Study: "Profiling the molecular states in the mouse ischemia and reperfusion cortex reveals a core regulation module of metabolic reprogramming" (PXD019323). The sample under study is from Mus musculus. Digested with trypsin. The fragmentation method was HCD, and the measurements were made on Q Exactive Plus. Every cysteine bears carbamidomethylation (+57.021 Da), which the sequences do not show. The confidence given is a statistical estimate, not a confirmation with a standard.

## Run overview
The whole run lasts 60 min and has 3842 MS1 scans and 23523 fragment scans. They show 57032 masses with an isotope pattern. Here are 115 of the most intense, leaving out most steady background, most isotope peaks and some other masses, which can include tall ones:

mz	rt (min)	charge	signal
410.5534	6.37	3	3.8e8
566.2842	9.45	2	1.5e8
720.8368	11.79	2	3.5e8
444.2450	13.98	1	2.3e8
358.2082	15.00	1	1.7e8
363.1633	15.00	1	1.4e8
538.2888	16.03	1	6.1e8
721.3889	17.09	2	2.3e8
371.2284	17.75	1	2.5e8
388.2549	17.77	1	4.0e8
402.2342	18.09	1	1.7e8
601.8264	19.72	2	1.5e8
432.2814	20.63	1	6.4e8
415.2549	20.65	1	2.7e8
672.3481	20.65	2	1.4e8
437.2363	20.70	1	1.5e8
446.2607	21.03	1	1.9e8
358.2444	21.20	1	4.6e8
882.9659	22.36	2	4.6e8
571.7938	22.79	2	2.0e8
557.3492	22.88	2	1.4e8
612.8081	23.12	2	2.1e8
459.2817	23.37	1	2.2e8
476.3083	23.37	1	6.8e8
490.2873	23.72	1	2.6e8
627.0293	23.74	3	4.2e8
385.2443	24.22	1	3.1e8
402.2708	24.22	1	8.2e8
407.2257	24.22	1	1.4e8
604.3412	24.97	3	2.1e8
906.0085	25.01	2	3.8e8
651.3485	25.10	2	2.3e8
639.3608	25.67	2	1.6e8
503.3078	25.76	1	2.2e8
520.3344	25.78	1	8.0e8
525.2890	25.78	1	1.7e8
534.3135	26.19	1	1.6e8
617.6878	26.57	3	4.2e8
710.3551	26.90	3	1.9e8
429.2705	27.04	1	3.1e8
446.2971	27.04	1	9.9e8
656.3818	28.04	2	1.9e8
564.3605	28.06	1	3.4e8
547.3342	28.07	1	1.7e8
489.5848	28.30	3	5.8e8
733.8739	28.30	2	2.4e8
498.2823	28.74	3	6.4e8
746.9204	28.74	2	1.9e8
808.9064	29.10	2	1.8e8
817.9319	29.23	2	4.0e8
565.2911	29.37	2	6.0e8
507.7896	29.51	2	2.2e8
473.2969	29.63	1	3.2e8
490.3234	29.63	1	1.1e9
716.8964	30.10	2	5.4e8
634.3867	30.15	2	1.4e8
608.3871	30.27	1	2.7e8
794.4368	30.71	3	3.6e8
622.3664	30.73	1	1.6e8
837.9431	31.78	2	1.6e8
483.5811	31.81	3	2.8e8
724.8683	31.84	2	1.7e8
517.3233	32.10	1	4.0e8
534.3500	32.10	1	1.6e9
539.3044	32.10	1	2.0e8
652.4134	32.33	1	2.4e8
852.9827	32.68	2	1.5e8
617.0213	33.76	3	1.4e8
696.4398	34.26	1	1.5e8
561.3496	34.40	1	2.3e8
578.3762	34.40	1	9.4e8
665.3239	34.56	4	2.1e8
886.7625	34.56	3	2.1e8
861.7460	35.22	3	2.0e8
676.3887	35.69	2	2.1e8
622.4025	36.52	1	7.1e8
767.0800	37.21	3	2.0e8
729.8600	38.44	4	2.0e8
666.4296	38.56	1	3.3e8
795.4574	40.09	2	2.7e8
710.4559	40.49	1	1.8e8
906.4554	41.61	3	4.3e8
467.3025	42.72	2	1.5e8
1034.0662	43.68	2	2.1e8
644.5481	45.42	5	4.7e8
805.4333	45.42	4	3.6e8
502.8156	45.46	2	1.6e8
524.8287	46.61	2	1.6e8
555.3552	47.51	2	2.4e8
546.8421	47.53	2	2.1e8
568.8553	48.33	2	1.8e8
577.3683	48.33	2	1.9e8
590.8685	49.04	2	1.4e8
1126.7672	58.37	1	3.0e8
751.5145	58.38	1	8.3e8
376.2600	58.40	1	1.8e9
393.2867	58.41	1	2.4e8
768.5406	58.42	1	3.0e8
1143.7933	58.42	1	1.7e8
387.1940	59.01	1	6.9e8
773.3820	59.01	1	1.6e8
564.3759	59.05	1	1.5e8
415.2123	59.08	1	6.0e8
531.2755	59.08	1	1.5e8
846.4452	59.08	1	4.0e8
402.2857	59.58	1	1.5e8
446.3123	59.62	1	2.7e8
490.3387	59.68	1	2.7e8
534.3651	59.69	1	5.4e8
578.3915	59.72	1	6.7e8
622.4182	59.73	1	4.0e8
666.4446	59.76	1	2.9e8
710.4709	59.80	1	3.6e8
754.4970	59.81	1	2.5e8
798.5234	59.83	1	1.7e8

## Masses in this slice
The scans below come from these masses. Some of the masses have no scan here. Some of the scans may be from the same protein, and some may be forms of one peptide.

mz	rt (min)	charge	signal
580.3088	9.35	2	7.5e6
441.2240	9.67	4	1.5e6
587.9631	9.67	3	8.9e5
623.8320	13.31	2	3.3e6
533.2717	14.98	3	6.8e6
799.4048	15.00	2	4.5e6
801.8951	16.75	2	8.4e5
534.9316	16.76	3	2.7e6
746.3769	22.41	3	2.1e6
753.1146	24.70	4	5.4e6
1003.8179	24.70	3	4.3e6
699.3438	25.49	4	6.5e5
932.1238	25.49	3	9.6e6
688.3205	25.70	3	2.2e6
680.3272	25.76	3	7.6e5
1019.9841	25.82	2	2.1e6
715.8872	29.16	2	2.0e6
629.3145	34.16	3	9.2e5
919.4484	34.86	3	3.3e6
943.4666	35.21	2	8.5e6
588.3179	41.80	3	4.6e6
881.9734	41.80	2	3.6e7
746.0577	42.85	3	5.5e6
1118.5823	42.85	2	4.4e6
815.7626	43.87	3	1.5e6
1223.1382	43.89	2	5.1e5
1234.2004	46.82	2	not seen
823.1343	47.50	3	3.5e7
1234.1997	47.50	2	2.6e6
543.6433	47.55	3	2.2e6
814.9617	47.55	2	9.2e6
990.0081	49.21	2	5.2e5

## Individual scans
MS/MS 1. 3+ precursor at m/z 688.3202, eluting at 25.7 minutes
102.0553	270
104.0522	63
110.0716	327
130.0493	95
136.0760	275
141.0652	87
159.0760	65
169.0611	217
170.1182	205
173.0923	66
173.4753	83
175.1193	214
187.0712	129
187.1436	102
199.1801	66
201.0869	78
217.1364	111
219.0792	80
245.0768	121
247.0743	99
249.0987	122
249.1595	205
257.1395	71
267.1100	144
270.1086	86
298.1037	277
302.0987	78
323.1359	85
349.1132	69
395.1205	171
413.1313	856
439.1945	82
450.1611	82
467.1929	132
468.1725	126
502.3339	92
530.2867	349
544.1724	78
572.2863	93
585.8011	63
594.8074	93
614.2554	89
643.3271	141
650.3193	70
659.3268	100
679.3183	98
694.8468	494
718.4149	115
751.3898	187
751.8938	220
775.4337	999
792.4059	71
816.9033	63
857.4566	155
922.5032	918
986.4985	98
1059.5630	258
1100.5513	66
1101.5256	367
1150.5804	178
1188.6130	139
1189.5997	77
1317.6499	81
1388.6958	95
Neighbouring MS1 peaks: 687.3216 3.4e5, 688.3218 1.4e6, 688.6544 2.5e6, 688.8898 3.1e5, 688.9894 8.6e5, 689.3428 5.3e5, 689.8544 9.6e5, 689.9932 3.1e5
Identified fragments: a1 at 102.0553, imm M at 104.0522, imm H at 110.0716, a2 at 159.0760, b2-H2O at 169.0611, internal AE-CO at 173.0923, y1 at 175.1193, b2 at 187.0712, internal AE at 201.0869, internal DM-CO at 219.0792, internal ED at 245.0768, internal DM at 247.0743, internal EH-H2O at 249.0987, internal EH at 267.1100, b3-H2O at 298.1037, internal GED at 302.0987, b4-H2O at 413.1313, internal AEEH at 467.1929, y3 at 502.3339, y8++ at 530.2867, b5-H2O at 544.1724, y9-H2O++ at 585.8011, y9++ at 594.8074, y10-H2O++ at 650.3193, y10++ at 659.3268, y11++ at 694.8468, y5 at 718.4149, y12++ at 751.3898, y12++ M+1 at 751.8938, y6 at 775.4337, y13++ at 816.9033, y7 at 922.5032, y8 at 1059.5630, y9 at 1188.6130, y10 at 1317.6499, y11 at 1388.6958
Best candidate: EGEDMIAEEHFGSEK[+86.0368]IR 85%

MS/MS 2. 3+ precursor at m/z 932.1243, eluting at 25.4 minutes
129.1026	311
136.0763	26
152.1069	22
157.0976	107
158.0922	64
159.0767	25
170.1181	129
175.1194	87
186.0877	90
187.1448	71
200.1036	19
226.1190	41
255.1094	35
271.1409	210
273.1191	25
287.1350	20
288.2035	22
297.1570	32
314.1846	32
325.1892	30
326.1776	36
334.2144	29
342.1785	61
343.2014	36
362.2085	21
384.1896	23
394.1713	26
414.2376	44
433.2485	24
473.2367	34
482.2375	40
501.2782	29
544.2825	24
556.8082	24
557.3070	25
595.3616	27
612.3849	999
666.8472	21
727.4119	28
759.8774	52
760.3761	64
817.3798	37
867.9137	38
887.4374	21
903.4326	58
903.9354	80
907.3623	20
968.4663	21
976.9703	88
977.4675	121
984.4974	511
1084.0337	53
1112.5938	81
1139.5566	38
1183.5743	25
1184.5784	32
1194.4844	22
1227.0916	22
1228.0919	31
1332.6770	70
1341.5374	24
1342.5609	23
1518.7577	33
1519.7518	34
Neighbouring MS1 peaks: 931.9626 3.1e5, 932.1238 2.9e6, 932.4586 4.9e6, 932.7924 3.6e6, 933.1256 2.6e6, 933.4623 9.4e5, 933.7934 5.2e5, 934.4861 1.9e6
Identified fragments: a2 at 129.1026, imm Y at 136.0763, b2 at 157.0976, y1-NH3 at 158.0922, internal AS at 159.0767, y1 at 175.1194, internal NA at 186.0877, internal AQ at 200.1036, internal PQ at 226.1190, internal NAS-H2O at 255.1094, b3 at 271.1409, internal NAS at 273.1191, internal SAQ at 287.1350, y2 at 288.2035, a4 at 314.1846, internal PQV at 325.1892, internal K[+86.0368]F-CO at 334.2144, b4 at 342.1785, internal QK[+86.0368] at 343.2014, internal K[+86.0368]F at 362.2085, internal AQK[+86.0368] at 414.2376, internal K[+86.0368]FA at 433.2485, b6-H2O at 482.2375, y5-NH3 at 595.3616, y5 at 612.3849, y11++ at 666.8472, y6 at 727.4119, y13++ at 759.8774, y13++ M+1 at 760.3761, y15++ at 867.9137, y7 at 887.4374, y16++ at 903.4326, y16++ M+1 at 903.9354, y17++ at 976.9703, y17++ M+1 at 977.4675, y8 at 984.4974, y18++ at 1084.0337, y9 at 1112.5938, y19-NH3++ at 1139.5566, y20++ at 1183.5743, y21++ at 1227.0916, y11 at 1332.6770
Best candidate: GVNASAQK[+86.0368]FATDGEGYKPCDPQVIR 90%

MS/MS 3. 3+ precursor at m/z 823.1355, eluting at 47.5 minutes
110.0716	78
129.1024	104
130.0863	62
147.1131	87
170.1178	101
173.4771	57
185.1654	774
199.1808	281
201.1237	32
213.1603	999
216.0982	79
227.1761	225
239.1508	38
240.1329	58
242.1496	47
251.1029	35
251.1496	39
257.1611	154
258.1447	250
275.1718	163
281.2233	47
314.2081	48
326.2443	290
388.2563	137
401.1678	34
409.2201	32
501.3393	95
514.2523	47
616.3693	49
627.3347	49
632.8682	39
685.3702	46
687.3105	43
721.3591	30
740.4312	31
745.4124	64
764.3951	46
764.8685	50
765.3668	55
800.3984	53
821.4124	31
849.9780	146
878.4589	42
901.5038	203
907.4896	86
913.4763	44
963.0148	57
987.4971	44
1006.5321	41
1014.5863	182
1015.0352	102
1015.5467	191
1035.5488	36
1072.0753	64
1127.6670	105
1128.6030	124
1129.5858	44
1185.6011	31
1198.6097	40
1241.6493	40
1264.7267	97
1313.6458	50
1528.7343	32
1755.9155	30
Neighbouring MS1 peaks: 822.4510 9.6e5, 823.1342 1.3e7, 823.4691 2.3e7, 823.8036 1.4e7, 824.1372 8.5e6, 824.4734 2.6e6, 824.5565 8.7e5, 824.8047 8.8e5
Identified fragments: imm H at 110.0716, y1-H2O at 129.1024, y1-NH3 at 130.0863, y1 at 147.1131, a2 at 185.1654, internal LL-CO at 199.1808, internal LS at 201.1237, b2 at 213.1603, internal SQ at 216.0982, internal LL at 227.1761, internal LQ at 242.1496, internal HL at 251.1496, y2-H2O at 257.1611, y2-NH3 at 258.1447, y2 at 275.1718, internal LLS at 314.2081, b3 at 326.2443, y3 at 388.2563, internal GVED at 401.1678, internal GK[+86.0368]H at 409.2201, y4 at 501.3393, y5 at 616.3693, y11++ at 632.8682, y6 at 745.4124, y14++ at 849.9780, y8 at 901.5038, y15++ at 907.4896, y16-NH3++ at 963.0148, y9 at 1014.5863, y17++ at 1015.0352, y10 at 1127.6670, y11 at 1264.7267
Best candidate: VLLLSQDYGK[+86.0368]HLLGVEDLLQK 90%

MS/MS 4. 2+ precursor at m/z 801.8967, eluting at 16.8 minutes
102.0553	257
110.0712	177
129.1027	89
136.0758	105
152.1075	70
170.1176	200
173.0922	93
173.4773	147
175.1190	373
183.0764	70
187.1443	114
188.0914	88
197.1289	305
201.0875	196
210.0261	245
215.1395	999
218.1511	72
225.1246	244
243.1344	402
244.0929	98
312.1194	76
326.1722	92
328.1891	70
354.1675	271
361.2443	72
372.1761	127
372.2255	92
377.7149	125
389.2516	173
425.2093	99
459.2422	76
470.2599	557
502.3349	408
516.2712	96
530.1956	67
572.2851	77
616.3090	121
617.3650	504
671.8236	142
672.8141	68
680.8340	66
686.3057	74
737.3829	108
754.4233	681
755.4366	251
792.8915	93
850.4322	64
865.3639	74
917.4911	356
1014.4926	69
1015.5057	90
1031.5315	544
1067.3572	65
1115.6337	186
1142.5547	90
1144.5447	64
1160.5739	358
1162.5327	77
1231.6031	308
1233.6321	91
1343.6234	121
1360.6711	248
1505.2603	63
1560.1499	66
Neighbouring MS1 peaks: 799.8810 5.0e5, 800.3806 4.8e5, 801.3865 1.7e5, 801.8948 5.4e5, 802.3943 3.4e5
Identified fragments: a1 at 102.0553, imm H at 110.0712, imm Y at 136.0758, internal EA-CO at 173.0922, y1 at 175.1190, internal EA-H2O at 183.0764, internal EA at 201.0875, a2 at 215.1395, b2-H2O at 225.1246, b2 at 243.1344, internal EN at 244.0929, b3-H2O at 354.1675, b3 at 372.1761, y2-NH3 at 372.2255, y2 at 389.2516, b4-H2O at 425.2093, y6++ at 459.2422, y3 at 502.3349, y7++ at 516.2712, y8-NH3++ at 572.2851, y9++ at 616.3090, y4 at 617.3650, y10-H2O++ at 671.8236, y10++ at 680.8340, b6 at 686.3057, y11++ at 737.3829, y5 at 754.4233, prec-H2O++ at 792.8915, y6 at 917.4911, y7-NH3 at 1014.4926, y7 at 1031.5315, y8-H2O at 1142.5547, y8 at 1160.5739, y9 at 1231.6031, y10-NH3 at 1343.6234, y10 at 1360.6711
Best candidate: ELEAENYHDIK[+86.0368]R 90%

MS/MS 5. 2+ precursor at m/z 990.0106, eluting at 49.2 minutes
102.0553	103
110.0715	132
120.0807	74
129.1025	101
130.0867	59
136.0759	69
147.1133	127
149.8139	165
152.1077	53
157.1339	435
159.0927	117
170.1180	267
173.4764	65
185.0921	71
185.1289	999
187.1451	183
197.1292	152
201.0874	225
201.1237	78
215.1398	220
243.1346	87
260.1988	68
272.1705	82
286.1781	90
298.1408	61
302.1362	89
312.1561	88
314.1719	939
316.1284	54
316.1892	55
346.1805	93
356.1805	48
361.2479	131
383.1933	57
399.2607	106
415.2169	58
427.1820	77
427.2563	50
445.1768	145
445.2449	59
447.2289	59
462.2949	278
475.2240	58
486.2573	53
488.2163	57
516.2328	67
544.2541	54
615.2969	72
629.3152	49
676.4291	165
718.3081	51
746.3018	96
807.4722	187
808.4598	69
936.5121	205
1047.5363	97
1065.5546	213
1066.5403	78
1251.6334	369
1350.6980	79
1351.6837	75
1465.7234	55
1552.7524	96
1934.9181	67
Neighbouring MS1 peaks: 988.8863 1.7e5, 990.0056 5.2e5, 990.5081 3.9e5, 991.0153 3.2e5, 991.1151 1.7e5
Identified fragments: imm E at 102.0553, y1-H2O at 129.1025, y1-NH3 at 130.0867, y1 at 147.1133, a2 at 157.1339, imm W at 159.0927, b2 at 185.1289, internal TL-CO at 187.1451, internal TL-H2O at 197.1292, internal AE at 201.0874, internal IS at 201.1237, internal TL at 215.1398, internal EI at 243.1346, y2 at 260.1988, a3 at 286.1781, internal SDV at 302.1362, b3 at 314.1719, internal WE at 316.1284, internal K[+86.0368]T at 316.1892, internal MK[+86.0368] at 346.1805, y3 at 361.2479, a4 at 399.2607, internal ISDV at 415.2169, b4 at 427.2563, internal WEE at 445.1768, internal MK[+86.0368]T at 447.2289, y4 at 462.2949, internal EMK[+86.0368] at 475.2240, internal SDVW at 488.2163, b6 at 629.3152, y5 at 676.4291, y6 at 807.4722, y7 at 936.5121, y8-H2O at 1047.5363, y8 at 1065.5546, y9 at 1251.6334, y10 at 1350.6980, y11 at 1465.7234, y12 at 1552.7524
Best candidate: LAEISDVWEEMK[+86.0368]TTLK 90%

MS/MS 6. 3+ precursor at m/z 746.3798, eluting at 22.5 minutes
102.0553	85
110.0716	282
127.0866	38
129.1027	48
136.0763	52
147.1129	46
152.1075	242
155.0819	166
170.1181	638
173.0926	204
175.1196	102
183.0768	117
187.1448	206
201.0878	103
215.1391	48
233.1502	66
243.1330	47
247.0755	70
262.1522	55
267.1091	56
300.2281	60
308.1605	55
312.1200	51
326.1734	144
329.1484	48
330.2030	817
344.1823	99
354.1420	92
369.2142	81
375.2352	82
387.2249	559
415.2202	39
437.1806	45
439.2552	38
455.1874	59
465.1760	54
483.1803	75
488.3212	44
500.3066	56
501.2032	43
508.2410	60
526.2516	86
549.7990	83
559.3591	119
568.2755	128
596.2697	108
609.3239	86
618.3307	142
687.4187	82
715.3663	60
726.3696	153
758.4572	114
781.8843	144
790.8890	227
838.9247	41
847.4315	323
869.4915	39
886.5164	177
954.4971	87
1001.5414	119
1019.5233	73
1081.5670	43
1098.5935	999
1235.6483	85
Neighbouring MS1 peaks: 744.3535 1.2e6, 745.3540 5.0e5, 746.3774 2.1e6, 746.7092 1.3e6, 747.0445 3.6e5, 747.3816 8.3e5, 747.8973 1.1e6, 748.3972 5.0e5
Identified fragments: a1 at 102.0553, imm H at 110.0716, a2 at 173.0926, y1 at 175.1196, b2-H2O at 183.0768, b2 at 201.0878, internal LE-CO at 215.1391, internal LE at 243.1330, y2 at 262.1522, internal EH at 267.1091, b3-H2O at 312.1200, internal EK[+86.0368]-H2O at 326.1734, internal EK[+86.0368] at 344.1823, internal SEH at 354.1420, y3 at 375.2352, internal AEK[+86.0368] at 415.2202, y4 at 488.3212, b4-H2O at 526.2516, y10++ at 549.7990, y5 at 559.3591, y11-H2O++ at 609.3239, y11++ at 618.3307, y6 at 687.4187, y13++ at 726.3696, y7 at 758.4572, y14-H2O++ at 781.8843, y14++ at 790.8890, y15-NH3++ at 838.9247, y15++ at 847.4315, y8-NH3 at 869.4915, y8 at 886.5164, y16++ at 954.4971, y9 at 1001.5414, y10-NH3 at 1081.5670, y10 at 1098.5935, y11 at 1235.6483
Best candidate: EAEK[+86.0368]LESEHPDQAQAILSR 90%

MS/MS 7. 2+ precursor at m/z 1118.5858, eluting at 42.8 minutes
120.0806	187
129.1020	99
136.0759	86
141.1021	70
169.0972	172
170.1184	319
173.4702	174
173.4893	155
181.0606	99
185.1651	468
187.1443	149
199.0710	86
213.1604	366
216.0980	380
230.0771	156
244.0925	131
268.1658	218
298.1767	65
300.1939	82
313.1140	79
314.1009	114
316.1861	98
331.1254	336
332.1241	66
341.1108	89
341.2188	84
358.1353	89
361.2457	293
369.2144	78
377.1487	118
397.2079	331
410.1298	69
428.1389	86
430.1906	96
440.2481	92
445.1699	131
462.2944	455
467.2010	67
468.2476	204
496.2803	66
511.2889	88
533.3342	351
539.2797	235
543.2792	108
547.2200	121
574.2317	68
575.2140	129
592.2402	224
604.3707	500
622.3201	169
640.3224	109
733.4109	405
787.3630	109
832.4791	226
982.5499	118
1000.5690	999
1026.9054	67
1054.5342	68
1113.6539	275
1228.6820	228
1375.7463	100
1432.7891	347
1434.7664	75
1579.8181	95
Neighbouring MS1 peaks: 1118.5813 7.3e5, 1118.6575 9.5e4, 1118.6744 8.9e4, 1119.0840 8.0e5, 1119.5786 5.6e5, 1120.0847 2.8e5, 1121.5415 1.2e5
Identified fragments: imm F at 120.0806, y1-H2O at 129.1020, internal PA-CO at 141.1021, internal PA at 169.0972, a2 at 185.1651, b2 at 213.1604, internal SQ at 216.0980, internal DN at 230.0771, internal QD at 244.0925, internal PAV at 268.1658, internal TK[+86.0368]-H2O at 298.1767, b3 at 300.1939, internal SQD-H2O at 313.1140, internal TK[+86.0368] at 316.1861, internal SQD at 331.1254, internal QDN at 358.1353, y2 at 361.2457, internal DNF at 377.1487, internal DLPA at 397.2079, internal SQDN at 445.1699, y3 at 462.2944, internal PAVEA at 468.2476, y4 at 533.3342, b5 at 543.2792, y5 at 604.3707, y6 at 733.4109, b7-NH3 at 787.3630, y7 at 832.4791, y9 at 1000.5690, y10 at 1113.6539, y11 at 1228.6820, y12 at 1375.7463
Best candidate: LVSQDNFGFDLPAVEAATK[+86.0368]K 90%

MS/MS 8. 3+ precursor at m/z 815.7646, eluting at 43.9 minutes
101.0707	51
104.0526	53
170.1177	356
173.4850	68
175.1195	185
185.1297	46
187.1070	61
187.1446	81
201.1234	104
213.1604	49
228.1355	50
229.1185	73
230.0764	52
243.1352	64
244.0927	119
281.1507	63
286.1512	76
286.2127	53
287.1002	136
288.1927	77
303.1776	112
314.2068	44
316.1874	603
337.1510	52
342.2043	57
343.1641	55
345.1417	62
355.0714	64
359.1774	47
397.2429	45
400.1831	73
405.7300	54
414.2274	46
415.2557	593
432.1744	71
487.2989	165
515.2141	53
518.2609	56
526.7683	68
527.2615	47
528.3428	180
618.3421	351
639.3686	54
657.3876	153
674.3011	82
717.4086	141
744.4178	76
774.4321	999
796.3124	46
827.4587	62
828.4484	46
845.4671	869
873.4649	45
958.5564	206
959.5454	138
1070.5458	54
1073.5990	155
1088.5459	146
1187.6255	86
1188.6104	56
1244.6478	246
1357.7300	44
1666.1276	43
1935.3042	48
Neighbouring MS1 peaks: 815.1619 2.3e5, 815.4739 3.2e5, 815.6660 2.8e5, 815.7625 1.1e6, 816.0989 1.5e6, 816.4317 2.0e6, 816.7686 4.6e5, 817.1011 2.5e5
Identified fragments: imm Q at 101.0707, imm M at 104.0526, y1 at 175.1195, internal LA at 185.1297, internal DL-CO at 201.1234, internal VI at 213.1604, internal AGV at 228.1355, internal DL at 229.1185, internal ND at 230.0764, internal IE at 243.1352, internal QD at 244.0927, y2-NH3 at 286.1512, internal K[+86.0368]V-CO at 286.2127, internal GND at 287.1002, a2 at 288.1927, y2 at 303.1776, internal K[+86.0368]V at 314.2068, b2 at 316.1874, internal VIE at 342.2043, internal NDL at 343.1641, internal TQD at 345.1417, internal AGVM at 359.1774, b3-H2O at 397.2429, internal DLGN at 400.1831, b7-H2O++ at 414.2274, b3 at 415.2557, internal STQD at 432.1744, y4 at 487.2989, b4 at 528.3428, y5 at 618.3421, b5-H2O at 639.3686, b5 at 657.3876, y6 at 717.4086, b6 at 744.4178, y7 at 774.4321, b7-H2O at 827.4587, b7-NH3 at 828.4484, b7 at 845.4671, y9 at 958.5564, b9-H2O at 1070.5458, b9 at 1088.5459, y11 at 1187.6255, y12 at 1244.6478, y13 at 1357.7300
Best candidate: TK[+86.0368]VIESTQDLGNDLAGVMALQR 90%

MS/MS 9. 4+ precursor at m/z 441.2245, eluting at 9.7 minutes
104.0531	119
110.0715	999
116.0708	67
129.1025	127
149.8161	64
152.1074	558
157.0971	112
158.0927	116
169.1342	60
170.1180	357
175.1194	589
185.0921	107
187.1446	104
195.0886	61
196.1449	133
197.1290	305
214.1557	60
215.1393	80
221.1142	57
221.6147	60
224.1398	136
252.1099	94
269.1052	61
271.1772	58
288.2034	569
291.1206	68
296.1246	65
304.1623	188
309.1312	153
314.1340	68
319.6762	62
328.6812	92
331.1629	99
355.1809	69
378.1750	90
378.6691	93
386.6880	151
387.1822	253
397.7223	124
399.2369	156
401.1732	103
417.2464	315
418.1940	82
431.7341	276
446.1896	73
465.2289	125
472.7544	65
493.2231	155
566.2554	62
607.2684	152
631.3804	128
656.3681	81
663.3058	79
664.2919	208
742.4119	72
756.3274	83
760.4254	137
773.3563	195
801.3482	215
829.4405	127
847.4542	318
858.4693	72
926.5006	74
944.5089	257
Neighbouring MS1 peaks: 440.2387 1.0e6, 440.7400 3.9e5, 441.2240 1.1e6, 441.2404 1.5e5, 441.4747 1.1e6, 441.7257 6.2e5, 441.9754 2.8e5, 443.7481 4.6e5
Identified fragments: imm M at 104.0531, imm H at 110.0715, internal PS-CO at 157.0971, y1-NH3 at 158.0927, y1 at 175.1194, internal PS at 185.0921, internal GH at 195.0886, a2 at 214.1557, b2-H2O at 224.1398, internal HN at 252.1099, internal MH at 269.1052, y2-NH3 at 271.1772, y2 at 288.2034, internal PSE-H2O at 296.1246, internal HNG at 309.1312, internal PSE at 314.1340, b3-H2O at 355.1809, y3-H2O at 399.2369, b7-NH3++ at 401.1732, y3 at 417.2464, internal HNGH at 446.1896, y7++ at 472.7544, b4-NH3 at 493.2231, b10++ at 566.2554, b5-NH3 at 607.2684, y4 at 631.3804, b6-H2O at 663.3058, b6-NH3 at 664.2919, y5-H2O at 742.4119, y5 at 760.4254, b7-NH3 at 801.3482, y6-H2O at 829.4405, y6 at 847.4542, y7-H2O at 926.5006, y7 at 944.5089
Best candidate: QLMHNGHPSEK[+86.0368]EIR 90%

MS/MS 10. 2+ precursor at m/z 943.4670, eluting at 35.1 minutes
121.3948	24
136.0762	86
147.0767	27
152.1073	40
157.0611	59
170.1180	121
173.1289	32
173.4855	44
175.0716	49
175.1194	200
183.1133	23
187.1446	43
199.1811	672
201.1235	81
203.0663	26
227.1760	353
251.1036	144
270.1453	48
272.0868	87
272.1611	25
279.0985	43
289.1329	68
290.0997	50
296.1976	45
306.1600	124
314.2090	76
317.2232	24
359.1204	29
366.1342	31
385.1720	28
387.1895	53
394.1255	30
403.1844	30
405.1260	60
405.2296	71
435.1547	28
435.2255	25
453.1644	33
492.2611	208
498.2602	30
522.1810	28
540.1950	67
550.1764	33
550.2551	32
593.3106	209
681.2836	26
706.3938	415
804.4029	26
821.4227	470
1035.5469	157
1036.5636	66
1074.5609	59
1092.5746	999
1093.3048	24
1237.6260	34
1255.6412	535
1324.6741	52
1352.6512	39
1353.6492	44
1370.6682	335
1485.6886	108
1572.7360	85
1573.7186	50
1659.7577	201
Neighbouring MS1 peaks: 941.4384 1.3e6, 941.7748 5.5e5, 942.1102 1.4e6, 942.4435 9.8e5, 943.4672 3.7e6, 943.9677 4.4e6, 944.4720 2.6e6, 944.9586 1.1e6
Identified fragments: imm Y at 136.0762, internal SS-CO at 147.0767, internal SS-H2O at 157.0611, internal LS-CO at 173.1289, internal SS at 175.0716, y1 at 175.1194, internal LS-H2O at 183.1133, a2 at 199.1811, internal LS at 201.1235, internal SD at 203.0663, b2 at 227.1760, internal DY-CO at 251.1036, internal SSD-H2O at 272.0868, internal GK[+86.0368] at 272.1611, internal DY at 279.0985, y2-NH3 at 289.1329, internal SSD at 290.0997, b3-H2O at 296.1976, y2 at 306.1600, b3 at 314.2090, internal GK[+86.0368]D at 387.1895, internal DDY at 394.1255, internal LSSD at 403.1844, internal SSDD at 405.1260, y3 at 405.2296, internal YGK[+86.0368] at 435.2255, y4 at 492.2611, b5-H2O at 498.2602, internal DYGK[+86.0368] at 550.2551, y5 at 593.3106, y6 at 706.3938, y7 at 821.4227, y8 at 1035.5469, y9-H2O at 1074.5609, y9 at 1092.5746, y10-H2O at 1237.6260, y10 at 1255.6412, y11-H2O at 1352.6512, y11-NH3 at 1353.6492, y11 at 1370.6682, y12 at 1485.6886, y13 at 1572.7360, y14 at 1659.7577
Best candidate: ILSSDDYGK[+86.0368]DLTSVMR 90%

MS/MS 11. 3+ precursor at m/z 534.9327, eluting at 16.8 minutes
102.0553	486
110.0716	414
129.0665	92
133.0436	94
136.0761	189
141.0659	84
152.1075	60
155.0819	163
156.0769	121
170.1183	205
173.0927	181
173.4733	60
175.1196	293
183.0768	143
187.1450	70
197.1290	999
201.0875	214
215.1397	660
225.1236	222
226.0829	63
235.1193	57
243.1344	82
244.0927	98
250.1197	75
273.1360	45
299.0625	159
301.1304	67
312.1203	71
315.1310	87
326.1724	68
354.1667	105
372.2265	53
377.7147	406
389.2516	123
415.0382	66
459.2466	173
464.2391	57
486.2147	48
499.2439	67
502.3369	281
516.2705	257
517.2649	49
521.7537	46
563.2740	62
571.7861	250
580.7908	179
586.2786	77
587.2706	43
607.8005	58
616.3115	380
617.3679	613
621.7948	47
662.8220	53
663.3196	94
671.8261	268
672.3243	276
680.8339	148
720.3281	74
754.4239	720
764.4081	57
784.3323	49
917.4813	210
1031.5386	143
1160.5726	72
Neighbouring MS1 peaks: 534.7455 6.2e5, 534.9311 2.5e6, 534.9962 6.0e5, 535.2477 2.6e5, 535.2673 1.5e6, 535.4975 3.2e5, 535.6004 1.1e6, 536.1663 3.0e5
The same neutral mass as scan 4, at another charge and at about the same time. The peaks in common include that scan's y5, y6, y6++, y7, y7++, y8, y9++ and y10++.
Identified fragments: a1 at 102.0553, imm H at 110.0716, imm Y at 136.0761, internal EA-CO at 173.0927, y1 at 175.1196, internal EA-H2O at 183.0768, internal EA at 201.0875, a2 at 215.1397, b2-H2O at 225.1236, internal EN-H2O at 226.0829, b2 at 243.1344, internal EN at 244.0927, internal YH-CO at 273.1360, internal YH at 301.1304, internal AEN at 315.1310, b3-H2O at 354.1667, y2-NH3 at 372.2265, y5++ at 377.7147, y2 at 389.2516, y6++ at 459.2466, y3 at 502.3369, y7++ at 516.2705, y8-H2O++ at 571.7861, y8++ at 580.7908, y9-NH3++ at 607.8005, y9++ at 616.3115, y4 at 617.3679, y10-H2O++ at 671.8261, y10-NH3++ at 672.3243, y10++ at 680.8339, y5 at 754.4239, y6 at 917.4813, y7 at 1031.5386, y8 at 1160.5726
Best candidate: ELEAENYHDIK[+86.0368]R 90%

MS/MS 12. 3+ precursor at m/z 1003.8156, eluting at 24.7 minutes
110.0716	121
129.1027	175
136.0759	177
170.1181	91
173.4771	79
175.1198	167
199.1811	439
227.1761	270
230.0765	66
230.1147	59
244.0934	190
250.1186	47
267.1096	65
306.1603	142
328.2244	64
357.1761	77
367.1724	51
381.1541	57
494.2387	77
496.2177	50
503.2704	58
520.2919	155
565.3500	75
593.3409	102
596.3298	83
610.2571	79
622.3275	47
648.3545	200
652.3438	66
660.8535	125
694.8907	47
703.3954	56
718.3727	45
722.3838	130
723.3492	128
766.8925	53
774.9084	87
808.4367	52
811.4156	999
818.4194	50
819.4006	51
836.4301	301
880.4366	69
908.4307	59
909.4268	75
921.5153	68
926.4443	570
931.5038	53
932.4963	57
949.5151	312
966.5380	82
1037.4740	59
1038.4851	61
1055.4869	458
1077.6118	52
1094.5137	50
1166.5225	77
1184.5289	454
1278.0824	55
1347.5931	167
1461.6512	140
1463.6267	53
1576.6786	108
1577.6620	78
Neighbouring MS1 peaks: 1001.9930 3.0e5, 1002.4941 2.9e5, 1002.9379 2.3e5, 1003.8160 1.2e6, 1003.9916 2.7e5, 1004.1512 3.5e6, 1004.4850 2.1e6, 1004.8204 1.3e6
Identified fragments: imm H at 110.0716, imm Y at 136.0759, y1 at 175.1198, a2 at 199.1811, b2 at 227.1761, internal DN at 230.0765, internal TQ at 230.1147, internal EN at 244.0934, internal HE at 267.1096, y2 at 306.1603, b3 at 328.2244, internal ENI at 357.1761, internal TQH at 367.1724, internal HEN at 381.1541, internal HENI at 494.2387, internal TQHE at 496.2177, y3-NH3 at 503.2704, y3 at 520.2919, a5 at 565.3500, b5 at 593.3409, b10++ at 596.3298, y4 at 648.3545, b11-NH3++ at 652.3438, b11++ at 660.8535, b6 at 722.3838, b13++ at 774.9084, a7 at 808.4367, y5 at 811.4156, b7-H2O at 818.4194, b7-NH3 at 819.4006, b7 at 836.4301, y6-H2O at 908.4307, a8 at 921.5153, y6 at 926.4443, b8-H2O at 931.5038, b8-NH3 at 932.4963, b8 at 949.5151, y7-H2O at 1037.4740, y7-H2O M+1 at 1038.4851, y7 at 1055.4869, b9 at 1077.6118, y8-H2O at 1166.5225, y8 at 1184.5289, y9 at 1347.5931, y11 at 1576.6786
Best candidate: LLTQHENIKNEIDNYEEDYQK[+86.0368]MR 90%

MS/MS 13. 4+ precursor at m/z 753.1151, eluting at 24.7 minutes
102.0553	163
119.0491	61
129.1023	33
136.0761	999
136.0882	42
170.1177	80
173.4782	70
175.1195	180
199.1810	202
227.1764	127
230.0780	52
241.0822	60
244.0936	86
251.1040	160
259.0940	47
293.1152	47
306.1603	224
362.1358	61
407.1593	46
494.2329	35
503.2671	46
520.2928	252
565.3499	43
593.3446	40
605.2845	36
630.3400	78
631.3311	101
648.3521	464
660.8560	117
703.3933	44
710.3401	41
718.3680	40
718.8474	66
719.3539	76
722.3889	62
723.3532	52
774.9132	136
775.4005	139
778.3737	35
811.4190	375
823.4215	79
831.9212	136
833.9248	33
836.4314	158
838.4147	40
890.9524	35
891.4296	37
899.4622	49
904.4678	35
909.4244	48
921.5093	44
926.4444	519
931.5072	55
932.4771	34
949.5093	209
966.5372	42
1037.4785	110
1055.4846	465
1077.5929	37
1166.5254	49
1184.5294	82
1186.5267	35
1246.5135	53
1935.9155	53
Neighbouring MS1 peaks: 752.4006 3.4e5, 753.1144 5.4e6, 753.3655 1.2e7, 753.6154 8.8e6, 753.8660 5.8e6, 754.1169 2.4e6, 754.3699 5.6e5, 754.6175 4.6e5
The same neutral mass as scan 12, in a different charge state and at about the same time. Shared peaks include scan 12's y1, y2, y3, y4, y5, y6, y7 and y8.
Identified fragments: imm E at 102.0553, imm Y at 136.0761, y1 at 175.1195, a2 at 199.1810, b2 at 227.1764, internal DN at 230.0780, internal EE-H2O at 241.0822, internal EN at 244.0936, internal EE at 259.0940, internal YE at 293.1152, y2 at 306.1603, internal NYE at 407.1593, y3-NH3 at 503.2671, y3 at 520.2928, a5 at 565.3499, b5 at 593.3446, y4-H2O at 630.3400, y4-NH3 at 631.3311, y4 at 648.3521, b11++ at 660.8560, b6 at 722.3889, b13++ at 774.9132, y5 at 811.4190, b14-NH3++ at 823.4215, b14++ at 831.9212, b7 at 836.4314, b15-H2O++ at 904.4678, y6-NH3 at 909.4244, y6 at 926.4444, b8-H2O at 931.5072, b8-NH3 at 932.4771, b8 at 949.5093, y7-H2O at 1037.4785, y7 at 1055.4846, b9 at 1077.5929, y8-H2O at 1166.5254, y8 at 1184.5294
Best candidate: LLTQHENIKNEIDNYEEDYQK[+86.0368]MR 90%

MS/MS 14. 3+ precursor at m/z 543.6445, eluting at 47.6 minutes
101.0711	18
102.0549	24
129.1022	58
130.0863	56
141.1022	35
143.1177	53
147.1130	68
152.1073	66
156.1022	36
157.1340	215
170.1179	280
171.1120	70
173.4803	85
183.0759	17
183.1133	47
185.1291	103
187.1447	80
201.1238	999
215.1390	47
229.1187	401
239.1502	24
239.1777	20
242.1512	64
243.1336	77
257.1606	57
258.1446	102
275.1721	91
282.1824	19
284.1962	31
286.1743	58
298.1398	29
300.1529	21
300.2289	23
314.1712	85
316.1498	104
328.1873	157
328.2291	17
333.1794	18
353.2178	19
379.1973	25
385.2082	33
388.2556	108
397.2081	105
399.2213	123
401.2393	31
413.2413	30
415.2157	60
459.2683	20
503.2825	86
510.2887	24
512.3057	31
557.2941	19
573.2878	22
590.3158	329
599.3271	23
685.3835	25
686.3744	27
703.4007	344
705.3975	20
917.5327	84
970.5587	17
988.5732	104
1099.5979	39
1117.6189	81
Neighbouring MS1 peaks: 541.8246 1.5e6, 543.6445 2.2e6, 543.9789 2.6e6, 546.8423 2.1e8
Identified fragments: imm Q at 101.0711, imm E at 102.0549, y1-H2O at 129.1022, y1-NH3 at 130.0863, internal VA-CO at 143.1177, y1 at 147.1130, internal AI-CO at 157.1340, internal VA at 171.1120, internal AI at 185.1291, a2 at 201.1238, internal IE-CO at 215.1390, b2 at 229.1187, internal LQ at 242.1512, internal IE at 243.1336, y2-H2O at 257.1606, y2-NH3 at 258.1446, y2 at 275.1721, internal LVA at 284.1962, internal AK[+86.0368] at 286.1743, internal LSD-H2O at 298.1398, internal AIE at 314.1712, internal LSD at 316.1498, b3 at 328.1873, internal AIEA at 385.2082, y3 at 388.2556, b4 at 399.2213, internal VAIE at 413.2413, y7++ at 459.2683, y4 at 503.2825, b5 at 512.3057, y5-NH3 at 573.2878, y5 at 590.3158, y6-H2O at 685.3835, y6-NH3 at 686.3744, y6 at 703.4007, y7 at 917.5327, y8-H2O at 970.5587, y8 at 988.5732, y9-H2O at 1099.5979, y9 at 1117.6189
Best candidate: DLVAIEAK[+86.0368]LSDLQK 90%

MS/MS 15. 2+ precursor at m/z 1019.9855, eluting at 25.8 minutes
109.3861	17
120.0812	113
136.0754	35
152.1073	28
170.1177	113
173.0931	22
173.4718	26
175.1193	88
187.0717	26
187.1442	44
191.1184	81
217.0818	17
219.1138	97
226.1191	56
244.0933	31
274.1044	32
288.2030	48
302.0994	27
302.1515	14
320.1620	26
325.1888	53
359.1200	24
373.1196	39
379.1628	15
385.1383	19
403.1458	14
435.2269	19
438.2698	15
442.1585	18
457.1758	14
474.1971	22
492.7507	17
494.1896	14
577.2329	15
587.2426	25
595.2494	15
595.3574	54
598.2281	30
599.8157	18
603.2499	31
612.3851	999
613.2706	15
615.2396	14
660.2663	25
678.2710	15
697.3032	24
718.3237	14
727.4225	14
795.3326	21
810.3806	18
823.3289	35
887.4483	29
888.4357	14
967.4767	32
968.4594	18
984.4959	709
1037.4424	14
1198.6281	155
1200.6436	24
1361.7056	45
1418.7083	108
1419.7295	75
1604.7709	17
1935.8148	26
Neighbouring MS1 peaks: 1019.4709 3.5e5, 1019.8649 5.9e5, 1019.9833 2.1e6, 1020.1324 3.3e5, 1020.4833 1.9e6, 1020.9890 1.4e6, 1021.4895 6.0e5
Relative to scan 2, this peptide measures about 755.39 Da lighter. The peaks in common include that scan's y1, y2, y5, y6, y7 and y8.
Identified fragments: imm F at 120.0812, imm Y at 136.0754, internal AT at 173.0931, y1 at 175.1193, internal GE at 187.0717, a2 at 191.1184, internal TD at 217.0818, b2 at 219.1138, internal PQ at 226.1191, internal GEG at 244.0933, internal TDG at 274.1044, y2 at 288.2030, internal DGE at 302.0994, b3-H2O at 302.1515, b3 at 320.1620, internal PQV at 325.1888, internal DGEG at 359.1200, internal PCD at 373.1196, internal TDGE at 403.1458, internal GYK[+86.0368] at 435.2269, internal PQVI at 438.2698, b5-H2O at 474.1971, y8++ at 492.7507, y5-NH3 at 595.3574, internal PCDPQ at 598.2281, y9++ at 599.8157, b6-H2O at 603.2499, y5 at 612.3851, b7-H2O at 660.2663, b7 at 678.2710, internal PCDPQV at 697.3032, y6 at 727.4225, b8-H2O at 823.3289, y7 at 887.4483, y8-NH3 at 967.4767, y8 at 984.4959, b9-H2O at 1037.4424, y9 at 1198.6281, y10 at 1361.7056, y11 at 1418.7083, y13 at 1604.7709
Best candidate: FATDGEGYK[+86.0368]PCDPQVIR 90%

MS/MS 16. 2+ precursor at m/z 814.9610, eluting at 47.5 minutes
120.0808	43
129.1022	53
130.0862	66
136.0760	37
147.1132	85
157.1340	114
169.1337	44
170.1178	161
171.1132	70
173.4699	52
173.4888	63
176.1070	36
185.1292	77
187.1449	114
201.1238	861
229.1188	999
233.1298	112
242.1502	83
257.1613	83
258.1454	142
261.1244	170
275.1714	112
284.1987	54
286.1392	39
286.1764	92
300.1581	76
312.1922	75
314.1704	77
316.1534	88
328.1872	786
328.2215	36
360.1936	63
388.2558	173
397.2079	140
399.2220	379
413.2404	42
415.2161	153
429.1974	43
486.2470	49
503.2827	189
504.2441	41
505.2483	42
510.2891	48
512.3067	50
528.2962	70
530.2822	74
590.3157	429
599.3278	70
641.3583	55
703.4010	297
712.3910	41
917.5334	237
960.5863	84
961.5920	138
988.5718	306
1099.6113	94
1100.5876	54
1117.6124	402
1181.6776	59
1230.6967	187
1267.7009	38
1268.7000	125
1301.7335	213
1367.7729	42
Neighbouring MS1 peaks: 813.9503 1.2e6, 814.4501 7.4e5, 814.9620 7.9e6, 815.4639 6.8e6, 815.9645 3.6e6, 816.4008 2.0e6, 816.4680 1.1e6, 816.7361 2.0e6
The same neutral mass as scan 14, at another charge and at about the same time. The peaks in common include scan 14's y2, y3, y4, y5, y6, y7, y8 and y9.
Identified fragments: y1-H2O at 129.1022, y1-NH3 at 130.0862, y1 at 147.1132, internal AI-CO at 157.1340, internal VA at 171.1132, internal AI at 185.1292, a2 at 201.1238, b2 at 229.1188, internal LQ at 242.1502, y2-H2O at 257.1613, y2-NH3 at 258.1454, y2 at 275.1714, internal LVA at 284.1987, internal AK[+86.0368] at 286.1764, internal AIE at 314.1704, internal LSD at 316.1534, b3 at 328.1872, internal K[+86.0368]L at 328.2215, y3 at 388.2558, b4 at 399.2220, internal VAIE at 413.2404, y4 at 503.2827, b5 at 512.3067, internal K[+86.0368]LSD at 530.2822, y5 at 590.3157, b6 at 641.3583, y6 at 703.4010, b7 at 712.3910, y7 at 917.5334, y8 at 988.5718, y9-H2O at 1099.6113, y9-NH3 at 1100.5876, y9 at 1117.6124, y10 at 1230.6967, y11 at 1301.7335
Best candidate: DLVAIEAK[+86.0368]LSDLQK 90%

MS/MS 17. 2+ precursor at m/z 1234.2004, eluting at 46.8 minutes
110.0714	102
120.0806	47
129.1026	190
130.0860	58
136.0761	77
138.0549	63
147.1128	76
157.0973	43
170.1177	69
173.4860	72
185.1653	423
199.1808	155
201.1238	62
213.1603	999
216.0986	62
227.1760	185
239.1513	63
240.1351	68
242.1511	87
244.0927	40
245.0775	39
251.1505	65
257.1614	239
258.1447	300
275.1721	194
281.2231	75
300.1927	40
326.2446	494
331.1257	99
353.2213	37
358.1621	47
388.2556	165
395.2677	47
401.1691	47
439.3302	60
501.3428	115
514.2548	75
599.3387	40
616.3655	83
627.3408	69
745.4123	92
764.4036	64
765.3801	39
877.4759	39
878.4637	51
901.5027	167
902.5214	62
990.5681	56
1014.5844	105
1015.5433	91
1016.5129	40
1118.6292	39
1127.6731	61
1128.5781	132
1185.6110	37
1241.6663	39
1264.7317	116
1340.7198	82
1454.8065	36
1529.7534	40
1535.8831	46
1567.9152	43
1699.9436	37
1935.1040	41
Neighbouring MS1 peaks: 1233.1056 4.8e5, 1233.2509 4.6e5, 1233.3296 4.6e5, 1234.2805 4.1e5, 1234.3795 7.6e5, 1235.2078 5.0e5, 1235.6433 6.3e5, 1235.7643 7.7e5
Same neutral mass as scan 3, at another charge. Shared peaks include scan 3's y3, y4, y5, y6, y8, y9, y10 and y11.
Identified fragments: imm H at 110.0714, y1-H2O at 129.1026, y1-NH3 at 130.0860, imm Y at 136.0761, y1 at 147.1128, internal GV at 157.0973, a2 at 185.1653, internal LL-CO at 199.1808, internal LS at 201.1238, b2 at 213.1603, internal SQ at 216.0986, internal LL at 227.1760, internal LQ at 242.1511, internal QD at 244.0927, internal ED at 245.0775, internal HL at 251.1505, y2-H2O at 257.1614, y2-NH3 at 258.1447, y2 at 275.1721, b3 at 326.2446, internal SQD at 331.1257, internal EDL at 358.1621, y3 at 388.2556, internal GVED at 401.1691, b4 at 439.3302, y4 at 501.3428, y5-NH3 at 599.3387, y5 at 616.3655, y6 at 745.4123, y8 at 901.5027, y9 at 1014.5844, y10 at 1127.6731, y11 at 1264.7317, b11 at 1340.7198, y13 at 1535.8831
Best candidate: VLLLSQDYGK[+86.0368]HLLGVEDLLQK 90%

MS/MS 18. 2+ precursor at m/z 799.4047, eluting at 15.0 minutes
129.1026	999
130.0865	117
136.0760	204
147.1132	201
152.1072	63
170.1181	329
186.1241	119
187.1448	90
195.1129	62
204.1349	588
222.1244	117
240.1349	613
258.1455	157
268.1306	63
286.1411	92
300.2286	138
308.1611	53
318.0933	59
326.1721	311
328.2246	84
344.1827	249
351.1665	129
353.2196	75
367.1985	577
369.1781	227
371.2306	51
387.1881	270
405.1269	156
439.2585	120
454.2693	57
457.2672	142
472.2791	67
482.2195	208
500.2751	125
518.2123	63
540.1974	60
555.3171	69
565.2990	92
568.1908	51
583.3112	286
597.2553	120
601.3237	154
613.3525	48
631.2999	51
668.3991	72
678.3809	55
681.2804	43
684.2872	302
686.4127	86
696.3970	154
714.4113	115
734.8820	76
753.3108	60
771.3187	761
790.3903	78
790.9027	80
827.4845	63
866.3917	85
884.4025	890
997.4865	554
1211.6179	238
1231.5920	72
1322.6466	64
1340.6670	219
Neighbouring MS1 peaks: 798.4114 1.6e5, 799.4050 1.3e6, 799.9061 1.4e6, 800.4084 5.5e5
Identified fragments: y1-H2O at 129.1026, y1-NH3 at 130.0865, imm Y at 136.0760, y1 at 147.1132, y2-H2O at 186.1241, y2 at 204.1349, b2-H2O at 240.1349, b2 at 258.1455, internal K[+86.0368]I-CO at 300.2286, internal SDD at 318.0933, internal EK[+86.0368]-H2O at 326.1721, internal K[+86.0368]I at 328.2246, internal EK[+86.0368] at 344.1827, y3 at 367.1985, b3-H2O at 369.1781, b3 at 387.1881, internal SSDD at 405.1269, internal EK[+86.0368]I-H2O at 439.2585, internal KEK[+86.0368]-H2O at 454.2693, internal EK[+86.0368]I at 457.2672, internal KEK[+86.0368] at 472.2791, b4-H2O at 583.3112, y5 at 597.2553, b4 at 601.3237, y6 at 684.2872, a5 at 686.4127, b5-H2O at 696.3970, b5 at 714.4113, y12++ at 734.8820, y7-H2O at 753.3108, y7 at 771.3187, b6 at 827.4845, y8-H2O at 866.3917, y8 at 884.4025, y9 at 997.4865, y10 at 1211.6179, y11-H2O at 1322.6466, y11 at 1340.6670
Best candidate: EKEK[+86.0368]ILSSDDYGK 90%

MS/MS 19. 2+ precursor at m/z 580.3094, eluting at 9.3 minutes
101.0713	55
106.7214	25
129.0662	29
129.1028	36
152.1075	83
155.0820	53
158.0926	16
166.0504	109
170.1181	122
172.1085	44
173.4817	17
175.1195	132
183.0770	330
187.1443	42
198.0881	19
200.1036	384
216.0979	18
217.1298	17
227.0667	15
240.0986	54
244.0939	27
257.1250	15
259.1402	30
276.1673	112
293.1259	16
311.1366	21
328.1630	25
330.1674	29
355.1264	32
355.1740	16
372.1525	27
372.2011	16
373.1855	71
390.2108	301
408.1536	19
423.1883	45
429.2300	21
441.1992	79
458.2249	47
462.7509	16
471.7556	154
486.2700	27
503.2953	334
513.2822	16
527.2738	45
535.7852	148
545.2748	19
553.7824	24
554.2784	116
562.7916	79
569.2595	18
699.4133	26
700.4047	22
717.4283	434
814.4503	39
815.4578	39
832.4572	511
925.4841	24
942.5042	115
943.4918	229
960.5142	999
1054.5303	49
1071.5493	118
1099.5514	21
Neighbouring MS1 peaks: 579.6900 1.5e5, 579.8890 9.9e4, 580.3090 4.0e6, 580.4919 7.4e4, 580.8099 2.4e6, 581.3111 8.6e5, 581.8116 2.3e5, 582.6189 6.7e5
Identified fragments: imm Q at 101.0713, y1-NH3 at 158.0926, a2 at 172.1085, y1 at 175.1195, b2-NH3 at 183.0770, internal NT-H2O at 198.0881, b2 at 200.1036, internal NT at 216.0979, internal QD at 244.0939, internal QQ at 257.1250, y2-NH3 at 259.1402, y2 at 276.1673, b3-NH3 at 311.1366, b3 at 328.1630, internal DK[+86.0368] at 330.1674, internal QQD at 372.1525, y3-H2O at 372.2011, y3-NH3 at 373.1855, y3 at 390.2108, internal QDK[+86.0368] at 458.2249, y7-H2O++ at 471.7556, y4-NH3 at 486.2700, y4 at 503.2953, y8-H2O++ at 535.7852, y5-H2O at 699.4133, y5-NH3 at 700.4047, y5 at 717.4283, y6-H2O at 814.4503, y6-H2O M+1 at 815.4578, y6 at 832.4572, y7-H2O at 942.5042, y7-NH3 at 943.4918, y7 at 960.5142, y8-NH3 at 1071.5493
Best candidate: AQQDK[+86.0368]LNTR 90%

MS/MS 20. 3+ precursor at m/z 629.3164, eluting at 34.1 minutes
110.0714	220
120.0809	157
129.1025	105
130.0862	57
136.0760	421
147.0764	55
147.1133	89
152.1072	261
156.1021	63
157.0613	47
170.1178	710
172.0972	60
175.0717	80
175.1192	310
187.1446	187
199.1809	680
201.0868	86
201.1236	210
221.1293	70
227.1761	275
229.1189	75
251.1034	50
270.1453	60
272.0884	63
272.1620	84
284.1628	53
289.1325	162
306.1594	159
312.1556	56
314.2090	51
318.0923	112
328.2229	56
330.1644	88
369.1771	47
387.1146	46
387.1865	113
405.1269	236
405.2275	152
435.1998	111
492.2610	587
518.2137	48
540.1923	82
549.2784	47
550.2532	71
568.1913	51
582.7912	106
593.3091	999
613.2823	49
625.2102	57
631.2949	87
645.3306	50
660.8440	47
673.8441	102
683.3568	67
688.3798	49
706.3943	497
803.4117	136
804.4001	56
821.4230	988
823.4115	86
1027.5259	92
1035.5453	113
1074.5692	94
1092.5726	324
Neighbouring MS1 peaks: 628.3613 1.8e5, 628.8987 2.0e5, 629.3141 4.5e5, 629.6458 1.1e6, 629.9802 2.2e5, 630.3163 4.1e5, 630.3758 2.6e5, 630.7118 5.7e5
The same neutral mass as scan 10, in a different charge state. The peaks in common include that scan's y2, y3, y4, y5, y6, y7, y8 and y9.
Identified fragments: imm Y at 136.0760, internal SS-CO at 147.0764, internal SS-H2O at 157.0613, internal SS at 175.0717, y1 at 175.1192, a2 at 199.1809, internal LS at 201.1236, b2 at 227.1761, internal DL at 229.1189, internal GK[+86.0368] at 272.1620, y2-NH3 at 289.1325, y2 at 306.1594, b3 at 314.2090, internal SDD at 318.0923, internal K[+86.0368]D at 330.1644, internal GK[+86.0368]D at 387.1865, internal SSDD at 405.1269, y3 at 405.2275, y4 at 492.2610, internal DYGK[+86.0368] at 550.2532, y5 at 593.3091, b6-H2O at 613.2823, b6 at 631.2949, y6-H2O at 688.3798, y6 at 706.3943, y7-H2O at 803.4117, y7-NH3 at 804.4001, y7 at 821.4230, y8 at 1035.5453, y9-H2O at 1074.5692, y9 at 1092.5726
Best candidate: ILSSDDYGK[+86.0368]DLTSVMR 90%

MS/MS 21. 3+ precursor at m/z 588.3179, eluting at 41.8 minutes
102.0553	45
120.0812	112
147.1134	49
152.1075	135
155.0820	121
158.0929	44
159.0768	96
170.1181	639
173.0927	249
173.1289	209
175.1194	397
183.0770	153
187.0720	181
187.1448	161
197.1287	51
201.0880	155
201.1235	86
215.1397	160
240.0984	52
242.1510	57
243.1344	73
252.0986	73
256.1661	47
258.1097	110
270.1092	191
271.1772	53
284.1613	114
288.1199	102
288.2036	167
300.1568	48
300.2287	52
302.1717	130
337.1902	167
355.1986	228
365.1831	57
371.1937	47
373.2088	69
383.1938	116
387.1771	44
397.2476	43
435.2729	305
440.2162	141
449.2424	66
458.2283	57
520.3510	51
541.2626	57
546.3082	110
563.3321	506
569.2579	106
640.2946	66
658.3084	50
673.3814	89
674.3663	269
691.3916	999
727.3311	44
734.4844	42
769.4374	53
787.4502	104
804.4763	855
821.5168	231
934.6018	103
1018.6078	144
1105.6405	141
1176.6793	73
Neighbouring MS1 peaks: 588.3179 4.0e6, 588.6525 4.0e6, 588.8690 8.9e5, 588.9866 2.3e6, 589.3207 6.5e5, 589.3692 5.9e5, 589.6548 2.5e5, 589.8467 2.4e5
Identified fragments: a1 at 102.0553, imm F at 120.0812, y1-NH3 at 158.0929, internal AS at 159.0768, a2 at 173.0927, internal SL-CO at 173.1289, y1 at 175.1194, b2-H2O at 183.0770, internal GE at 187.0720, b2 at 201.0880, internal SL at 201.1235, internal GEA-H2O at 240.0984, internal LQ at 242.1510, internal GEA at 258.1097, b3-H2O at 270.1092, y2-NH3 at 271.1772, internal SK[+86.0368]-H2O at 284.1613, b3 at 288.1199, y2 at 288.2036, internal LGE at 300.1568, internal SK[+86.0368] at 302.1717, internal ASK[+86.0368]-H2O at 355.1986, internal LGEA at 371.1937, internal ASK[+86.0368] at 373.2088, b4-H2O at 383.1938, y3 at 435.2729, b5-H2O at 440.2162, b5 at 458.2283, y4-NH3 at 546.3082, y4 at 563.3321, b6-H2O at 569.2579, b7-H2O at 640.2946, b7 at 658.3084, y5-NH3 at 674.3663, y5 at 691.3916, b8-H2O at 727.3311, y6-NH3 at 787.4502, y6 at 804.4763, y7 at 1018.6078, y8 at 1105.6405, y9 at 1176.6793
Best candidate: EASLGEASK[+86.0368]LQQFLR 90%

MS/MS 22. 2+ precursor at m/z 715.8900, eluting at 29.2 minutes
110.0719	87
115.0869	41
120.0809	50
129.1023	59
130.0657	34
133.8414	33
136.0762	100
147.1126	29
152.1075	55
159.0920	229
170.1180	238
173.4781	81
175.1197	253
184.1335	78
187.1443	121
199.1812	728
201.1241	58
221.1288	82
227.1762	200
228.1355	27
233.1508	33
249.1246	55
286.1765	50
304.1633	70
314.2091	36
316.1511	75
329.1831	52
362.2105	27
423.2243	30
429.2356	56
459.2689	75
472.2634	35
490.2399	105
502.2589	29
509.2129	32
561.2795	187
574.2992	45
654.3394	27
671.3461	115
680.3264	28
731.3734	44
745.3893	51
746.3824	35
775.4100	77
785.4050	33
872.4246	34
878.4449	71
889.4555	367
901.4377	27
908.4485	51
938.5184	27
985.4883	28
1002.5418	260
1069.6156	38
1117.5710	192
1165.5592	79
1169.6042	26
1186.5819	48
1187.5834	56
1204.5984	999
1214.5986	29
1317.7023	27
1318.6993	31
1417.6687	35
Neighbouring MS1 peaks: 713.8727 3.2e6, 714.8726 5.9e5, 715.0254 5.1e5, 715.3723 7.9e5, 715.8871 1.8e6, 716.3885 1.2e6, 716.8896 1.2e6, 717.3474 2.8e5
Identified fragments: imm W at 159.0920, y1 at 175.1197, a2 at 199.1812, internal IS at 201.1241, b2 at 227.1762, internal IN at 228.1355, internal K[+86.0368]A at 286.1765, y2 at 304.1633, b3 at 314.2091, internal ISD at 316.1511, internal NK[+86.0368] at 329.1831, b4 at 429.2356, y3 at 490.2399, y4 at 561.2795, y5 at 775.4100, y6-NH3 at 872.4246, y6 at 889.4555, y7 at 1002.5418, y8 at 1117.5710, y9-H2O at 1186.5819, y9-NH3 at 1187.5834, y9 at 1204.5984
Best candidate: LISDINK[+86.0368]AWER 90%

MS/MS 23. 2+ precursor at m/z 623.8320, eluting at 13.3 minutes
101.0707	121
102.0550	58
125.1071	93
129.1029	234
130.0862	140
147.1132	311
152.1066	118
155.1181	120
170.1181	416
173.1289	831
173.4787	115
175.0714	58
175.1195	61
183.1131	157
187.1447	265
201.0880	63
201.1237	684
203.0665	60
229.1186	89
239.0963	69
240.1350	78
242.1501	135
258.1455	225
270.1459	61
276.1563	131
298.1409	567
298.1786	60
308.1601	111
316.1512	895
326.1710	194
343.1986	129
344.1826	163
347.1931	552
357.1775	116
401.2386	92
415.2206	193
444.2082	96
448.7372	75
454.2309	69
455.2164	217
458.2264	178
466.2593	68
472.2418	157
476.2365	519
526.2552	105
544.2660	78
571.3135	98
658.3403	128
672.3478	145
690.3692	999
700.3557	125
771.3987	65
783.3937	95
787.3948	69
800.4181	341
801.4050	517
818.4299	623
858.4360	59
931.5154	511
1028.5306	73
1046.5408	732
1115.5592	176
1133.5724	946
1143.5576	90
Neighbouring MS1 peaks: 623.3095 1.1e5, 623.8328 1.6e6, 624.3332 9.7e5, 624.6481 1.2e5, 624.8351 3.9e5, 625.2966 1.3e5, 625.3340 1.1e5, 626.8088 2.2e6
Identified fragments: imm Q at 101.0707, imm E at 102.0550, y1-H2O at 129.1029, y1-NH3 at 130.0862, y1 at 147.1132, a2 at 173.1289, internal SD-CO at 175.0714, b2-H2O at 183.1131, internal EA at 201.0880, b2 at 201.1237, internal SD at 203.0665, internal DL at 229.1186, internal LQ at 242.1501, y2-H2O at 258.1455, y2 at 276.1563, b3-H2O at 298.1409, b3 at 316.1512, internal K[+86.0368]E-H2O at 326.1710, internal QK[+86.0368] at 343.1986, internal K[+86.0368]E at 344.1826, y3 at 347.1931, internal DLQ at 357.1775, internal K[+86.0368]EA at 415.2206, internal SDLQ at 444.2082, internal QK[+86.0368]E-H2O at 454.2309, y4-H2O at 458.2264, y7++ at 466.2593, internal QK[+86.0368]E at 472.2418, y4 at 476.2365, internal K[+86.0368]EAE at 544.2660, internal DLQK[+86.0368] at 571.3135, y5 at 690.3692, y6-H2O at 800.4181, y6-NH3 at 801.4050, y6 at 818.4299, y7 at 931.5154, y8-H2O at 1028.5306, y8 at 1046.5408, y9-H2O at 1115.5592, y9 at 1133.5724
Best candidate: LSDLQK[+86.0368]EAEK 90%

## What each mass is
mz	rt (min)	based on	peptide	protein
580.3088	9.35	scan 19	AQQDK[+86.0368]LNTR	Sptbn1
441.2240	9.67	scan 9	QLMHNGHPSEK[+86.0368]EIR	Sptbn1
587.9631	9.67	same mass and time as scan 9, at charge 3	QLMHNGHPSEK[+86.0368]EIR	Sptbn1
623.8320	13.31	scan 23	LSDLQK[+86.0368]EAEK	Sptbn1
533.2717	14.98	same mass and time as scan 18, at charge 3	EKEK[+86.0368]ILSSDDYGK	Sptbn1
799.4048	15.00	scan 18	EKEK[+86.0368]ILSSDDYGK	Sptbn1
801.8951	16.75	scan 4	ELEAENYHDIK[+86.0368]R	Sptbn1
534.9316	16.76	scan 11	ELEAENYHDIK[+86.0368]R	Sptbn1
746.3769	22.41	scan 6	EAEK[+86.0368]LESEHPDQAQAILSR	Sptbn1
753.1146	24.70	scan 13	LLTQHENIKNEIDNYEEDYQK[+86.0368]MR	Sptbn1
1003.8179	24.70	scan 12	LLTQHENIKNEIDNYEEDYQK[+86.0368]MR	Sptbn1
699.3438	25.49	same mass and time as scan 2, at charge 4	GVNASAQK[+86.0368]FATDGEGYKPCDPQVIR	Sptbn1
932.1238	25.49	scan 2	GVNASAQK[+86.0368]FATDGEGYKPCDPQVIR	Sptbn1
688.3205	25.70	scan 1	EGEDMIAEEHFGSEK[+86.0368]IR	Sptbn1
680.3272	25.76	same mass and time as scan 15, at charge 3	FATDGEGYK[+86.0368]PCDPQVIR	Sptbn1
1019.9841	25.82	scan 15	FATDGEGYK[+86.0368]PCDPQVIR	Sptbn1
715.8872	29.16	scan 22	LISDINK[+86.0368]AWER	Sptbn1
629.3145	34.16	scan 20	ILSSDDYGK[+86.0368]DLTSVMR	Sptbn1
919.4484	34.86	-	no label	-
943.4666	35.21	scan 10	ILSSDDYGK[+86.0368]DLTSVMR	Sptbn1
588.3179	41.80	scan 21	EASLGEASK[+86.0368]LQQFLR	Sptbn1
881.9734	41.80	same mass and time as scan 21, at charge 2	EASLGEASK[+86.0368]LQQFLR	Sptbn1
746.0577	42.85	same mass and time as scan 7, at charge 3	LVSQDNFGFDLPAVEAATK[+86.0368]K	Sptbn1
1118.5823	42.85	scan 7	LVSQDNFGFDLPAVEAATK[+86.0368]K	Sptbn1
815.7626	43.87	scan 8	TK[+86.0368]VIESTQDLGNDLAGVMALQR	Sptbn1
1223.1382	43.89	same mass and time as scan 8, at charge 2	TK[+86.0368]VIESTQDLGNDLAGVMALQR	Sptbn1
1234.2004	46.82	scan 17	VLLLSQDYGK[+86.0368]HLLGVEDLLQK	Sptbn1
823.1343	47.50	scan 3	VLLLSQDYGK[+86.0368]HLLGVEDLLQK	Sptbn1
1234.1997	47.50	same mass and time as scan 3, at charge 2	VLLLSQDYGK[+86.0368]HLLGVEDLLQK	Sptbn1
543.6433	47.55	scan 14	DLVAIEAK[+86.0368]LSDLQK	Sptbn1
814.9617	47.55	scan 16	DLVAIEAK[+86.0368]LSDLQK	Sptbn1
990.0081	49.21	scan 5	LAEISDVWEEMK[+86.0368]TTLK	Sptbn1

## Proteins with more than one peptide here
- Scans 1, 2, 3, 4, 5, 6, 7, 8, 9, 10, 11, 12, 13, 14, 15, 16, 17, 18, 19, 20, 21, 22 and 23: 18 peptides of Spectrin beta chain, non-erythrocytic 1 (Sptbn1, Q62261). These scans cover residues 388-398, 444-463, 487-498, 549-569, 586-610, 656-675, 700-716, 914-936, 975-996, 1004-1052, 1055-1069 and 1100-1122 of its 2363 residues.